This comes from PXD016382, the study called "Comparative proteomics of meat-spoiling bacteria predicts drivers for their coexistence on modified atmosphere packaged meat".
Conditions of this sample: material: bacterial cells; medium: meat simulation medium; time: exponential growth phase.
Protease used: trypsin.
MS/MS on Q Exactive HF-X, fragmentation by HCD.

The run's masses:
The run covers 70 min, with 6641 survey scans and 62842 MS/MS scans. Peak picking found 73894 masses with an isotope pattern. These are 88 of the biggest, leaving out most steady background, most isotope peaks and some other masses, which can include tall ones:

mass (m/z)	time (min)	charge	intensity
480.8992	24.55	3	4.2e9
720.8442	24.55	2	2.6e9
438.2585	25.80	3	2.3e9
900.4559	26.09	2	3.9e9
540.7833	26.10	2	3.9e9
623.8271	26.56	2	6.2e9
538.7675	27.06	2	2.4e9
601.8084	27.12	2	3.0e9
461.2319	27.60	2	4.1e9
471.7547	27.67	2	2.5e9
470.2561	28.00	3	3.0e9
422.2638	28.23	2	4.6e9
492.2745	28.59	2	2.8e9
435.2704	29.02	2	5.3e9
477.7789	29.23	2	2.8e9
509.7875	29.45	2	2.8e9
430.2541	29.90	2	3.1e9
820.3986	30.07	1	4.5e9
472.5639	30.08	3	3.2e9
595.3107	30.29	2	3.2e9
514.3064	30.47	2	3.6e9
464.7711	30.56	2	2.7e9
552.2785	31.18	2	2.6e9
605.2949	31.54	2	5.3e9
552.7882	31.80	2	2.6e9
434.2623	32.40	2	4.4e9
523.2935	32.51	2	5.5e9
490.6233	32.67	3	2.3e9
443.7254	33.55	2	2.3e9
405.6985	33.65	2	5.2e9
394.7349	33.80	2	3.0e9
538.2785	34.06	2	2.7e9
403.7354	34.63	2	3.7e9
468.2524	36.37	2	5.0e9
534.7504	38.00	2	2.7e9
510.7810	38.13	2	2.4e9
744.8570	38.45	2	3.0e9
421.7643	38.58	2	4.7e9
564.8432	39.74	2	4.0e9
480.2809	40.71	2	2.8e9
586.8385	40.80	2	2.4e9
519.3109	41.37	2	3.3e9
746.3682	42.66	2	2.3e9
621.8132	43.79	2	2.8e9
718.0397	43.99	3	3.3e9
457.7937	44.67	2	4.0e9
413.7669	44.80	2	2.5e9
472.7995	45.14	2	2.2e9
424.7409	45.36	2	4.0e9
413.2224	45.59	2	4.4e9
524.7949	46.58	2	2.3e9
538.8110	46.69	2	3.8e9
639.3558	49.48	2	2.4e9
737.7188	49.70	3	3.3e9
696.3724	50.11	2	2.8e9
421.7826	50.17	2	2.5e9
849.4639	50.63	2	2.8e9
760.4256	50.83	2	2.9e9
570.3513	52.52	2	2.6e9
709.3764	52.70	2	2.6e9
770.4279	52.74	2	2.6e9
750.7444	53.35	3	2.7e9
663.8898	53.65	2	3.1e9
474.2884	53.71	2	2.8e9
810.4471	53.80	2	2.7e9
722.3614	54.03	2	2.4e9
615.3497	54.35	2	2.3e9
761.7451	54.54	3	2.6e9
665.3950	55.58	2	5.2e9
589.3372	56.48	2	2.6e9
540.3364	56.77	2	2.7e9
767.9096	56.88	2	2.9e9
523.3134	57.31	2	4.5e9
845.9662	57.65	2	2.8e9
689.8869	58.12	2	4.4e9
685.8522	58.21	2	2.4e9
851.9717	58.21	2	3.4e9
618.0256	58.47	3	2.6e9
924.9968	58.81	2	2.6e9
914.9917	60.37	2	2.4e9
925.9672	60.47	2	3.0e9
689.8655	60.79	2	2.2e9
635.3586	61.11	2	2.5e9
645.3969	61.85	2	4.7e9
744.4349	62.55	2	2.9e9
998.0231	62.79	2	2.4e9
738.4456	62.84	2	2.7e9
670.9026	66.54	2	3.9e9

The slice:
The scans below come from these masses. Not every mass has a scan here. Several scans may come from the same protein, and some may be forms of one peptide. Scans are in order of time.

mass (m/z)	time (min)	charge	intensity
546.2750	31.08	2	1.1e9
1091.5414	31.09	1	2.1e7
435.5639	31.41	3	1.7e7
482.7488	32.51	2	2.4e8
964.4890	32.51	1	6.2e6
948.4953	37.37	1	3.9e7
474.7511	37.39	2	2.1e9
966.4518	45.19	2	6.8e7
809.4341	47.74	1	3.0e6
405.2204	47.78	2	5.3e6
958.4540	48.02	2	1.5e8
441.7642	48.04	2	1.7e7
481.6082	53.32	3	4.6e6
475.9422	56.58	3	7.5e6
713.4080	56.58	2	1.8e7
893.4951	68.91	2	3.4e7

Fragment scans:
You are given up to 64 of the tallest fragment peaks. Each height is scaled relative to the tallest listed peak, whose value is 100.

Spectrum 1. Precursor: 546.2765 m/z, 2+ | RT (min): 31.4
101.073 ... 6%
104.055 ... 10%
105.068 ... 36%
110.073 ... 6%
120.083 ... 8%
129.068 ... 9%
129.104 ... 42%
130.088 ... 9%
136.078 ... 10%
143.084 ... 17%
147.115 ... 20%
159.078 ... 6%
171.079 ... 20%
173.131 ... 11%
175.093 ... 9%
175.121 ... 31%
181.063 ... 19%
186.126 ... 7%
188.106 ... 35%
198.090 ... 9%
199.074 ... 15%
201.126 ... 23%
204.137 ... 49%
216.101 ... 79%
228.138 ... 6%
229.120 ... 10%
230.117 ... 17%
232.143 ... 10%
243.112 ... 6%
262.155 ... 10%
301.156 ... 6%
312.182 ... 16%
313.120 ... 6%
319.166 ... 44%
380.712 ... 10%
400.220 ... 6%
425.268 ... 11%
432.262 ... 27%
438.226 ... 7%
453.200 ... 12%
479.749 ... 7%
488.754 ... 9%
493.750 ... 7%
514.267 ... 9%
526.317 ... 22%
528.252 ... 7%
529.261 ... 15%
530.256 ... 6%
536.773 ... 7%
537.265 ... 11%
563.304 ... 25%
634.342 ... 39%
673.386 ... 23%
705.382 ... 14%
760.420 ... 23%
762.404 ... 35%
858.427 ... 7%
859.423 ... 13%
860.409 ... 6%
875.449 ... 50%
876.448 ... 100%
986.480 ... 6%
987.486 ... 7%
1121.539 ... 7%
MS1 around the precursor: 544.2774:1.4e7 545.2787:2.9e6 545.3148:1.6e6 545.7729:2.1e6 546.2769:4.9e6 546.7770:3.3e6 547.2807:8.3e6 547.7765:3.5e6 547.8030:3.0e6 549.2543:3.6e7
Annotation:
101.073: imm. Q
104.055: imm. M
129.068: internal-GA
143.084: internal-AA
173.131: internal-SI-CO
175.121: y1
188.106: a2
198.090: b2-H2O
199.074: b2-NH3
201.126: internal-SI
216.101: b2
232.143: y2
243.112: internal-QN
313.120: b3-NH3
432.262: y4
493.750: y10-H2O^2+
537.265: precursor-H2O^2+
563.304: y5
634.342: y6
705.382: y7
762.404: y8
859.423: y9-NH3
860.409: b9
876.448: y9
987.486: y10-NH3
Proposed sequence: SQNGAAMSIGR
Match confidence: firm, 99%
Other contenders: nothing close
From: Formate acetyltransferase (pflB, A0AAW9KBM5)

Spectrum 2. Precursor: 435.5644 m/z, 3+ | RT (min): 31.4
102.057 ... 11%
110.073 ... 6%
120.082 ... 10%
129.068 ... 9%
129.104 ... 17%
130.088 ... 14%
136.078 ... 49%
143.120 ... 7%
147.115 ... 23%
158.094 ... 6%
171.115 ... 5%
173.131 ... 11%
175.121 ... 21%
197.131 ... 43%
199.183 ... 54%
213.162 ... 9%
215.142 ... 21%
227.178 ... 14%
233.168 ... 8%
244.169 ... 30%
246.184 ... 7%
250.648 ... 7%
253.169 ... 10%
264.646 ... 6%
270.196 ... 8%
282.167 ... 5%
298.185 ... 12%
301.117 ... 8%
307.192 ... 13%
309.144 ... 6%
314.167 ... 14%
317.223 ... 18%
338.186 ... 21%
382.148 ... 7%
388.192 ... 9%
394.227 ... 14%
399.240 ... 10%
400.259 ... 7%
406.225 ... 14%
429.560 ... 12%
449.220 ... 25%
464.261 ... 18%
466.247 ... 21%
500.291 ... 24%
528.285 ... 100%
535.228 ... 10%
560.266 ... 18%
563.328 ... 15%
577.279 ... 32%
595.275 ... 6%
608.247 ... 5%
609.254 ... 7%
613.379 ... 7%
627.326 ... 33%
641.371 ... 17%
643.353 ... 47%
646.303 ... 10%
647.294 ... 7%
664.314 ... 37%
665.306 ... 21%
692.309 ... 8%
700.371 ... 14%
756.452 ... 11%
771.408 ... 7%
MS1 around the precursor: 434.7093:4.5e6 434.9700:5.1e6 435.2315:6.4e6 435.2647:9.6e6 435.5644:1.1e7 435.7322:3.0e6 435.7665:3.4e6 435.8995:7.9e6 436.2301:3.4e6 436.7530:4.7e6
Annotation:
102.057: imm. E
136.078: imm. Y
158.094: y1-NH3
175.121: y1
253.169: b2-NH3
264.646: b4^2+
270.196: b2
338.186: y2
399.240: b3
429.560: precursor-H2O^3+
449.220: y3-NH3
466.247: y3
500.291: a4
528.285: b4
577.279: y4
613.379: a5
641.371: b5
646.303: y5-H2O
664.314: y5
Proposed sequence: LREEISE[Dehydrated]QYR
Match confidence: fair, 75%
Other contenders: LREEIS[Dehydrated]EQYR, speculative, 15%
Positional isomers that this scan does not fully resolve.
From: Formate acetyltransferase (pflB, A0AAW9KBM5)

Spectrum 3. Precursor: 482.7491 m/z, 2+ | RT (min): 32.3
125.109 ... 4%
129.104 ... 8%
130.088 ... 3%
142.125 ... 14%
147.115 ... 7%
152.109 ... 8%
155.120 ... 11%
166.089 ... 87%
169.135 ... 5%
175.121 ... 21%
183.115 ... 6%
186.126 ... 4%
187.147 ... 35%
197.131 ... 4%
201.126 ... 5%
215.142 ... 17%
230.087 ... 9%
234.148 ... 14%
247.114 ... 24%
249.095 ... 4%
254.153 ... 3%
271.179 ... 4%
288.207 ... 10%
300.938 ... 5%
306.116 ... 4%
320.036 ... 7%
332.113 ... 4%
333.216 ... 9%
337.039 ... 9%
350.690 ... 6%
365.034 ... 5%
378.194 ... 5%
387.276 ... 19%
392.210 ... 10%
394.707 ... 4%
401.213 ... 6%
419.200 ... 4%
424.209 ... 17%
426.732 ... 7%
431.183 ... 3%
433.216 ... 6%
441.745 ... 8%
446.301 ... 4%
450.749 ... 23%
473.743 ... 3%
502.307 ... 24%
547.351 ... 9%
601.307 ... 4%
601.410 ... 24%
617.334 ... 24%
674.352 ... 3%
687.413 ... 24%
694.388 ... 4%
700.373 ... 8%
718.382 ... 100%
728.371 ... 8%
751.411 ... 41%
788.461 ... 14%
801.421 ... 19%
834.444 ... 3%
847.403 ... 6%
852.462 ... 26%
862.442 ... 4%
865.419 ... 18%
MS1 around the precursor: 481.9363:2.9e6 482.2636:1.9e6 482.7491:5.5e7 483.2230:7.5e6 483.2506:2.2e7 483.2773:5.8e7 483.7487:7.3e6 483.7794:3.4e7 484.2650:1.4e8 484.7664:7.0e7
Annotation:
175.121: y1
183.115: b2-CH4SO
247.114: b2
271.179: y2-NH3
288.207: y2
332.113: internal-TDD
350.690: y6-H2O^2+
387.276: y3
401.213: y7-CH4SO^2+
424.209: y7-H2O^2+
431.183: internal-TDDV
433.216: y7^2+
450.749: precursor-CH4SO^2+
473.743: precursor-H2O^2+
502.307: y4
617.334: y5
700.373: y6-H2O
718.382: y6
801.421: y7-CH4SO
847.403: y7-H2O
865.419: y7
Proposed sequence: VM[Oxidation]TDDVIR
Match confidence: firm, 99%
Other contenders: nothing close
From: Formate acetyltransferase (pflB, A0AAW9KBM5)
Looks chimeric with: LTGM[Oxidation]TLVSK [z=2] - y1 147.115, b2 215.142, y2 234.148, y3 333.216, b4 419.200, y4 446.301, y5 547.351, y6 694.388, y7 751.411, y8 852.462

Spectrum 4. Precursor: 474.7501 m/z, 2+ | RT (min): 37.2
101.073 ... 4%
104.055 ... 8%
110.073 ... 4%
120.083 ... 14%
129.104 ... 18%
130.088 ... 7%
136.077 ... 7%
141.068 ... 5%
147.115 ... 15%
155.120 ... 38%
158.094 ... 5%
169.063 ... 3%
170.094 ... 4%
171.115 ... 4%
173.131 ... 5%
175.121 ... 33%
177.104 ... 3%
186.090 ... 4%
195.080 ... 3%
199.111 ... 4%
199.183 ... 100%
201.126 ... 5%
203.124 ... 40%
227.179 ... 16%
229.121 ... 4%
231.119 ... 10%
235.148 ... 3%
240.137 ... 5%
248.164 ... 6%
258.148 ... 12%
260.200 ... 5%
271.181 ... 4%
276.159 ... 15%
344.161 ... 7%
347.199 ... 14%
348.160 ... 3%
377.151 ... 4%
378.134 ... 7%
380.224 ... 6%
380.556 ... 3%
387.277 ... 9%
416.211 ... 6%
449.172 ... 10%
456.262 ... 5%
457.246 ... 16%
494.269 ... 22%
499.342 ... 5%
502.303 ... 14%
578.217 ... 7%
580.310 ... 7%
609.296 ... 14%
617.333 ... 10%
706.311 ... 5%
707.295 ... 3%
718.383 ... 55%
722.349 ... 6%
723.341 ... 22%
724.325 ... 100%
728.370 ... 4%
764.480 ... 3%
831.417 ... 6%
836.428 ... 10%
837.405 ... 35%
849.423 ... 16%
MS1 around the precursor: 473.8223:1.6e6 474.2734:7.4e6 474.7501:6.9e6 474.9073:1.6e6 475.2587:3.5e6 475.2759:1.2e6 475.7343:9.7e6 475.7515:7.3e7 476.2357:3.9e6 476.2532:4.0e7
Compared with scan 3, the neutral mass is about 16.00 Da lighter. Recurring here: that scan's y1, y3, y4, y5 and y6. Moved by the same mass: that scan's b2 to 231.119, y7 to 849.423.
Annotation:
104.055: imm. M
158.094: y1-NH3
175.121: y1
203.124: a2
231.119: b2
271.181: y2-NH3
387.277: y3
416.211: y7-H2O^2+
502.303: y4
617.333: y5
718.383: y6
831.417: y7-H2O
849.423: y7
Proposed sequence: VMTDDVIR
Match confidence: firm, 99%
Other contenders: nothing close
From: Formate acetyltransferase (pflB, A0AAW9KBM5)
Looks chimeric with: IINDFAEK [z=2] - y1 147.115, b2 227.179, y2 276.159, y3 347.199, y4 494.269, y5 609.296, y6 723.341, y7 836.428

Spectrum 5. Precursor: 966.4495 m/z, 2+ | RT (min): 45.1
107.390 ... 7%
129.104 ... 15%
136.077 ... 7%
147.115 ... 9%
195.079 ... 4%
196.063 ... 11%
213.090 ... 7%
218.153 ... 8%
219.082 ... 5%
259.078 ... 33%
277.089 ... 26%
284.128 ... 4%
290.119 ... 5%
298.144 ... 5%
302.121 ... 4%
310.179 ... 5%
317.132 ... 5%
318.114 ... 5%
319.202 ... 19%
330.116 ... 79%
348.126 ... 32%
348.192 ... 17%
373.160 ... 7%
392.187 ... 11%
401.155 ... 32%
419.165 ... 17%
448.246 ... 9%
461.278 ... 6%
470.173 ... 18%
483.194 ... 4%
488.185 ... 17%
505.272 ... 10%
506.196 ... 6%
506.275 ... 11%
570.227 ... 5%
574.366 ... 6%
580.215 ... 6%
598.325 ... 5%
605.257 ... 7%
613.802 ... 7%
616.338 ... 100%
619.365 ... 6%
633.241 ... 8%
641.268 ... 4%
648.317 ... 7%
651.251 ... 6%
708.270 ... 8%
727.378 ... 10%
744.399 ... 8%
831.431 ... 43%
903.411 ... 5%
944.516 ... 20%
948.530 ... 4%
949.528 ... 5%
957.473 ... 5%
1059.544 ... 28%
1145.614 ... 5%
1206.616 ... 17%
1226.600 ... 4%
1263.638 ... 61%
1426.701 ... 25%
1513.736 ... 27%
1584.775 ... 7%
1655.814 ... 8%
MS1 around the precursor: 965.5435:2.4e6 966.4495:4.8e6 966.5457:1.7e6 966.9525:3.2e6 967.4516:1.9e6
Annotation:
129.104: y1-H2O
136.077: imm. Y
147.115: y1
213.090: b2-CH4SO
218.153: y2
219.082: internal-M[Oxidation]A
259.078: b2-H2O
277.089: b2
284.128: b3-CH4SO
290.119: internal-M[Oxidation]AA
298.144: internal-PAE
319.202: y3
330.116: b3-H2O
348.126: b3
401.155: b4-H2O
419.165: b4
448.246: y4
483.194: internal-YGFD
488.185: b5-H2O
506.196: b5
598.325: y6-H2O
616.338: y6
651.251: b6-H2O
708.270: b7-H2O
727.378: y7-NH3
744.399: y7
831.431: y8
944.516: y9
1059.544: y10
1206.616: y11
1263.638: y12
1426.701: y13
1513.736: y14
1584.775: y15
1655.814: y16
Proposed sequence: EM[Oxidation]AASYGFDISQPAETAK
Match confidence: firm, 99%
Other contenders: nothing close
From: Formate acetyltransferase (pflB, A0AAW9KBM5)

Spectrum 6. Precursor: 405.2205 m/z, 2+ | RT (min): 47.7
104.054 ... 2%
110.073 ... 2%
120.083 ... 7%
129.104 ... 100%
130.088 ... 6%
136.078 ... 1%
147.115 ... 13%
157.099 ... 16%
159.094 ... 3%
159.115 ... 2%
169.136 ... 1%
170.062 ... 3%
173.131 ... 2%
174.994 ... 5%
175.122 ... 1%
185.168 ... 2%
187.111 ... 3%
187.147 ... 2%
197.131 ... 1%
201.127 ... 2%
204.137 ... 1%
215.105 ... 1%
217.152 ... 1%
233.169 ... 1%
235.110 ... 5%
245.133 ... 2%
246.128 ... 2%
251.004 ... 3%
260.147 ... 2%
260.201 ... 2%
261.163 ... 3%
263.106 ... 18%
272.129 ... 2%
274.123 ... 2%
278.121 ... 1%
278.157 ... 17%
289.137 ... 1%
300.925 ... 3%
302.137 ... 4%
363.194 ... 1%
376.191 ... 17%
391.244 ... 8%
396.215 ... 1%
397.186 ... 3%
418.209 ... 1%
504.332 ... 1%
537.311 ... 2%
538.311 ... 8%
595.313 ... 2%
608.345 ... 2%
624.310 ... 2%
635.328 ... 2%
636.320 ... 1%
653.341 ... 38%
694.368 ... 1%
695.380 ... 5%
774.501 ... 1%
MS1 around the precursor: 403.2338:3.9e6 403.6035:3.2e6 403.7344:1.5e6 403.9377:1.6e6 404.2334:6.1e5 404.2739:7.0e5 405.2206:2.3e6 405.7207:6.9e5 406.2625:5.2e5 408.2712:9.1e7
Annotation:
104.054: imm. M
120.083: imm. F
129.104: a2
130.088: y1-NH3
147.115: y1
157.099: b2
187.111: internal-VD-CO
215.105: internal-VD
233.169: internal-FL-CO
235.110: internal-DF-CO
245.133: internal-LM
260.147: y2-H2O
261.163: internal-FL
263.106: internal-DF
272.129: b3
278.157: y2
376.191: internal-DFL
391.244: y3
396.215: precursor-H2O^2+
538.311: y4
635.328: y5-H2O
636.320: y5-NH3
653.341: y5
Proposed sequence: GVDFLMK
Match confidence: firm, 98%
Other contenders: nothing close
From: Formate acetyltransferase (pflB, A0AAW9KBM5)

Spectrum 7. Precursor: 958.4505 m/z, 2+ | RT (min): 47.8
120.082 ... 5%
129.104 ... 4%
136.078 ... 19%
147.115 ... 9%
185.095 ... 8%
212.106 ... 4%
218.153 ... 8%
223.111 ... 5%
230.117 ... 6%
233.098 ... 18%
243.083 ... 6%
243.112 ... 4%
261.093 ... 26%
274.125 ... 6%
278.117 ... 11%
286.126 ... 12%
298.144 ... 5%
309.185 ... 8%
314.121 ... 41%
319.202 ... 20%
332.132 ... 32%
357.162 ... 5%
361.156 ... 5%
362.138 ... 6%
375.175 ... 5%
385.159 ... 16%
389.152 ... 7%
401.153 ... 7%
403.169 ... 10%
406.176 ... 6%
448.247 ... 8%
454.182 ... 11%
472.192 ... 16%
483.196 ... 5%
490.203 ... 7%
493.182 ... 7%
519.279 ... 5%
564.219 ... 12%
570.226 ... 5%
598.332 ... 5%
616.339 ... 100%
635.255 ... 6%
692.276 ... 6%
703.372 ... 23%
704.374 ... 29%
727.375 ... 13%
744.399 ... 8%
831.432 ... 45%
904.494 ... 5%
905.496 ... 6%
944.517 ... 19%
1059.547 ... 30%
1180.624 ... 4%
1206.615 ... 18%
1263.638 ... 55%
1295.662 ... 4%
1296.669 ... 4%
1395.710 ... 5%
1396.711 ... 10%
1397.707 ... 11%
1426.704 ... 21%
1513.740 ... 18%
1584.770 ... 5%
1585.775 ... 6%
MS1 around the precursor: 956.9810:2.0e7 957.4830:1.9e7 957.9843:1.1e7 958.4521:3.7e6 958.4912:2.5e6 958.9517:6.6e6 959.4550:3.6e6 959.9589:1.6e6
Relative to scan 5, the neutral mass is about 16.00 Da lighter. Recurring here: that scan's y8, y9, y10, y11, y12, y13, y14 and y15. Moved by the same mass: that scan's b2 to 261.093, b3 to 332.132, b4 to 403.169, b5 to 490.203.
Annotation:
120.082: imm. F
129.104: y1-H2O
136.078: imm. Y
147.115: y1
212.106: internal-AAS-H2O
218.153: y2
230.117: internal-AAS
233.098: a2
243.083: b2-H2O
261.093: b2
274.125: internal-MAA
298.144: internal-PAE
314.121: b3-H2O
319.202: y3
332.132: b3
361.156: internal-MAAS
375.175: a4
385.159: b4-H2O
403.169: b4
448.247: y4
472.192: b5-H2O
483.196: internal-YGFD
490.203: b5
519.279: y5
598.332: y6-H2O
616.339: y6
635.255: b6-H2O
692.276: b7-H2O
727.375: y7-NH3
744.399: y7
831.432: y8
944.517: y9
1059.547: y10
1206.615: y11
1263.638: y12
1426.704: y13
1513.740: y14
1584.770: y15
1585.775: y15 M+1
Proposed sequence: EMAASYGFDISQPAETAK
Match confidence: firm, 99%
Other contenders: nothing close
From: Formate acetyltransferase (pflB, A0AAW9KBM5)

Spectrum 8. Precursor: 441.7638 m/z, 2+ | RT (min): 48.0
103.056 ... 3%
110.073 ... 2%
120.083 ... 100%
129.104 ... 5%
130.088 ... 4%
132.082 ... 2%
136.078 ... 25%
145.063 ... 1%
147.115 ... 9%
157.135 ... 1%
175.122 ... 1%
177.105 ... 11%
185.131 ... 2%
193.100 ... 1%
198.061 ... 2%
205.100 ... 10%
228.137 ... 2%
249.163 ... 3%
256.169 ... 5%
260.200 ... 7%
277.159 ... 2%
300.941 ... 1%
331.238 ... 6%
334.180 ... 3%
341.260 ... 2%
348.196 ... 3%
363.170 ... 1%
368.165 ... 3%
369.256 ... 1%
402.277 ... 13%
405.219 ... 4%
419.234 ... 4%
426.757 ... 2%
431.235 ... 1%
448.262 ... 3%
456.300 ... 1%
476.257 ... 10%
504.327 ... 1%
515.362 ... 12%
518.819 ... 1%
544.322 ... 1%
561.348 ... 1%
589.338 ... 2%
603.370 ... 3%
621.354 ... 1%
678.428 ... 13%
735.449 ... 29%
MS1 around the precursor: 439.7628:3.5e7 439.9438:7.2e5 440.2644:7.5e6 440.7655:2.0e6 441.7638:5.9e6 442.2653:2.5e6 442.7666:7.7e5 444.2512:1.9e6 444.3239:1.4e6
Annotation:
120.083: imm. F
129.104: y1-H2O
130.088: y1-NH3
136.078: imm. Y
147.115: y1
157.135: internal-LA-CO
177.105: a2
185.131: internal-LA
205.100: b2
249.163: internal-YL-CO
256.169: internal-LAA
260.200: y2
277.159: internal-YL
331.238: y3
334.180: internal-GYL
348.196: internal-YLA
368.165: b3
369.256: internal-LAAI
402.277: y4
405.219: internal-GYLA
419.234: internal-YLAA
515.362: y5
678.428: y6
735.449: y7
Proposed sequence: FGYLAAIK
Match confidence: firm, 99%
Other contenders: nothing close
From: Formate acetyltransferase (pflB, A0AAW9KBM5)

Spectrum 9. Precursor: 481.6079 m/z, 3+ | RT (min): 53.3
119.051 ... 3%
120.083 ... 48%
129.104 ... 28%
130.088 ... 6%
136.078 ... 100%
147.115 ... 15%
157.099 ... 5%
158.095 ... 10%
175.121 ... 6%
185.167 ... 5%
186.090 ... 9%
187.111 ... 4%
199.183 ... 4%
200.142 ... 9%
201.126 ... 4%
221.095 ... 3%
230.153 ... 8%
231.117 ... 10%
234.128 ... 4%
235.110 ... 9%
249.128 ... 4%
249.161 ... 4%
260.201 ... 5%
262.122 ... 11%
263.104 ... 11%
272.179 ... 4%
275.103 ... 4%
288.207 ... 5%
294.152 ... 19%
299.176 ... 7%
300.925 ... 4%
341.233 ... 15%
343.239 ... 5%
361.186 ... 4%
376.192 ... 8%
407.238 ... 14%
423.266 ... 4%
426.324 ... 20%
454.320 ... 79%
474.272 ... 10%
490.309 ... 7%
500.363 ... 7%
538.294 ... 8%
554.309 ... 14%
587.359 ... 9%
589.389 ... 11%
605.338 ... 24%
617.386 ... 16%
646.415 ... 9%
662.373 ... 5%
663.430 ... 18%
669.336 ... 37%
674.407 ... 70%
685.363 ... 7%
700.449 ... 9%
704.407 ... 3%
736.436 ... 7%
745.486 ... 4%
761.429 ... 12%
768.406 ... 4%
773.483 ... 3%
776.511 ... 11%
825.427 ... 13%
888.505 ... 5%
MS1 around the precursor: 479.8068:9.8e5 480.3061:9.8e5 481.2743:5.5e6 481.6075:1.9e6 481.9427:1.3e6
Annotation:
120.083: imm. F
129.104: y1-H2O
130.088: y1-NH3
136.078: imm. Y
147.115: y1
157.099: internal-GV
221.095: internal-YG
230.153: y2-CH4SO
235.110: internal-DF-CO
263.104: internal-DF
294.152: y2
341.233: b3
343.239: y3-CH4SO
376.192: y6-NH3^2+
407.238: y3
426.324: a4
454.320: b4
490.309: y4-CH4SO
554.309: y4
589.389: a5
605.338: y5-CH4SO
617.386: b5
646.415: a6
669.336: y5
674.407: b6
704.407: y6-CH4SO
745.486: a7
761.429: y7-CH4SO
768.406: y6
773.483: b7
825.427: y7
888.505: b8
Proposed sequence: RIALYGVDFLM[Oxidation]K isolated at M+1
Match confidence: firm, 99%
Other contenders: nothing close
From: Formate acetyltransferase (pflB, A0AAW9KBM5)

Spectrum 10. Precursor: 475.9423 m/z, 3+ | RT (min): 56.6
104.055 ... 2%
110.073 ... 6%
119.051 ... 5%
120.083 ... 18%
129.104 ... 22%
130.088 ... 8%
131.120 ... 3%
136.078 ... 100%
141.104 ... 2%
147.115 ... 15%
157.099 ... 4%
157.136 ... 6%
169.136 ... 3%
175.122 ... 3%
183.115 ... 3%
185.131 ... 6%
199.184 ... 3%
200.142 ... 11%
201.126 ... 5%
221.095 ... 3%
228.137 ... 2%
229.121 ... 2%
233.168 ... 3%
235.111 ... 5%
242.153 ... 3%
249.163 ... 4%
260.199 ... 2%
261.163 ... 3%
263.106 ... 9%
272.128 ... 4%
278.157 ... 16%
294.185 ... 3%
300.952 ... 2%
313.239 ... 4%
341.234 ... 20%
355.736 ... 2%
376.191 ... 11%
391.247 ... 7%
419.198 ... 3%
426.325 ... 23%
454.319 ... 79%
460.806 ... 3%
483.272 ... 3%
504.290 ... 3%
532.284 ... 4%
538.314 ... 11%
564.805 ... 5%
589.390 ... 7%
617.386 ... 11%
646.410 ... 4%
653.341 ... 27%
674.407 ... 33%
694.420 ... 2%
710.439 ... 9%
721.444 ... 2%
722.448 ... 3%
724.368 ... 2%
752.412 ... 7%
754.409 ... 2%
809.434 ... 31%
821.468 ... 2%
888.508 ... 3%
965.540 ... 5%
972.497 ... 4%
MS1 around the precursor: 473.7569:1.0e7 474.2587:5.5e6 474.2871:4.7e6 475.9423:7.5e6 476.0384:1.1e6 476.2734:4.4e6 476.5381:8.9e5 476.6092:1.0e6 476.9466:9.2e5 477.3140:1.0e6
Relative to scan 6, this peptide measures about 616.38 Da heavier. The peaks in common include that scan's y1, y2, y3, y4 and y5. Shifted by that mass: that scan's b3 to 888.508 (b8 here).
Annotation:
104.055: imm. M
120.083: imm. F
129.104: y1-H2O
130.088: y1-NH3
136.078: imm. Y
147.115: y1
157.099: internal-GV
157.136: internal-IA-CO
185.131: internal-IA
221.095: internal-YG
233.168: internal-FL-CO
235.111: internal-DF-CO
261.163: internal-FL
263.106: internal-DF
272.128: internal-GVD
278.157: y2
313.239: a3
341.234: b3
376.191: internal-DFL
391.247: y3
419.198: internal-GVDF
426.325: a4
454.319: b4
538.314: y4
589.390: a5
617.386: b5
646.410: a6
653.341: y5
674.407: b6
752.412: y6
809.434: y7
888.508: b8
972.497: y8
Proposed sequence: RIALYGVDFLMK
Match confidence: firm, 99%
Other contenders: nothing close
From: Formate acetyltransferase (pflB, A0AAW9KBM5)

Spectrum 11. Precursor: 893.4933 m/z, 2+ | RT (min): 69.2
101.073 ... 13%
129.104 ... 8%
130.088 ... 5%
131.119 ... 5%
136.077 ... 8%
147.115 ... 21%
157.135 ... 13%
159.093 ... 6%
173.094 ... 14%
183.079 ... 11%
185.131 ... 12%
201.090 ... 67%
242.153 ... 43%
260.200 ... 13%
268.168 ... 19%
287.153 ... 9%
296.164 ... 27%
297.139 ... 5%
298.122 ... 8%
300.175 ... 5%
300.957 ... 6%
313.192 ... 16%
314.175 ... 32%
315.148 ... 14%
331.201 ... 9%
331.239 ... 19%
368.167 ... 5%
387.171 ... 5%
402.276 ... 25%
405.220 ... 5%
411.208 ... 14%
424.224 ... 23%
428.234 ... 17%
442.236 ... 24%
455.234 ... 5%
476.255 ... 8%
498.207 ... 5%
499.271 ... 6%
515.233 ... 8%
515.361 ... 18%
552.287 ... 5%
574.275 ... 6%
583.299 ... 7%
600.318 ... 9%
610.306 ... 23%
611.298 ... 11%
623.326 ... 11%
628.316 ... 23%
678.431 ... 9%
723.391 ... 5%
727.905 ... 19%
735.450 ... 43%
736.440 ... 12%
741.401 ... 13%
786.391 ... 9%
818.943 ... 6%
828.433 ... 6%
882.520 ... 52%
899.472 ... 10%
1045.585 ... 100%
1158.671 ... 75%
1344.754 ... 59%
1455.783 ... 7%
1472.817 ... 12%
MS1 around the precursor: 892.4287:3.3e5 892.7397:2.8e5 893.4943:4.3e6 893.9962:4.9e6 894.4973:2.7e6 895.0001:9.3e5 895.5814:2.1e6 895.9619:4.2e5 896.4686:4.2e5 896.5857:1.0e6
Against scan 8, the neutral mass is about 903.46 Da heavier. The peaks in common include scan 8's y1, y2, y3, y4, y5, y6 and y7.
Annotation:
101.073: imm. Q
129.104: y1-H2O
130.088: y1-NH3
136.077: imm. Y
147.115: y1
157.135: internal-AI-CO
159.093: imm. W
173.094: a2
183.079: b2-H2O
185.131: internal-AI
201.090: b2
242.153: internal-IQ
260.200: y2
287.153: internal-QW-CO
296.164: b3-H2O
300.175: internal-WL
313.192: internal-AIQ
314.175: b3
315.148: internal-QW
331.239: y3
368.167: internal-YFG
402.276: y4
405.220: internal-GYLA
424.224: b4-H2O
428.234: internal-IQW
442.236: b4
499.271: internal-AIQW
515.361: y5
600.318: a5
610.306: b5-H2O
628.316: b5
678.431: y6
723.391: b6-H2O
735.450: y7
741.401: b6
882.520: y8
1045.585: y9
1158.671: y10
1344.754: y11
1455.783: y12-NH3
1472.817: y12
Proposed sequence: EAIQWLYFGYLAAIK
Match confidence: firm, 99%
Other contenders: nothing close
From: Formate acetyltransferase (pflB, A0AAW9KBM5)

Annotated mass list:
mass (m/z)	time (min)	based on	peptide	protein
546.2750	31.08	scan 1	SQNGAAMSIGR	pflB
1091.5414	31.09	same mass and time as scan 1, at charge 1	SQNGAAMSIGR	pflB
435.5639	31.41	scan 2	LREEISE[Dehydrated]QYR (site uncertain)	pflB
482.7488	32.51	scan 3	VM[Oxidation]TDDVIR	pflB
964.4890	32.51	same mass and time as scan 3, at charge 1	VM[Oxidation]TDDVIR	pflB
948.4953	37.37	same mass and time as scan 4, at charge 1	VMTDDVIR	pflB
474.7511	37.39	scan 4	VMTDDVIR	pflB
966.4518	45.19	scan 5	EM[Oxidation]AASYGFDISQPAETAK	pflB
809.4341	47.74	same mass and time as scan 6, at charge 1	GVDFLMK	pflB
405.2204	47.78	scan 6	GVDFLMK	pflB
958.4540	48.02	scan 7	EMAASYGFDISQPAETAK	pflB
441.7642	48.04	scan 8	FGYLAAIK	pflB
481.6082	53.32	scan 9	RIALYGVDFLM[Oxidation]K isolated at M+1	pflB
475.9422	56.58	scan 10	RIALYGVDFLMK	pflB
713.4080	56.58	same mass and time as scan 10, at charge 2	RIALYGVDFLMK	pflB
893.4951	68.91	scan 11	EAIQWLYFGYLAAIK	pflB

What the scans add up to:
- Scans 1, 2, 3, 4, 5, 6, 7, 8, 9, 10 and 11: 8 peptides of Formate acetyltransferase (pflB, A0AAW9KBM5). These scans cover residues 176-187, 200-217 and 224-267 of its 748 residues.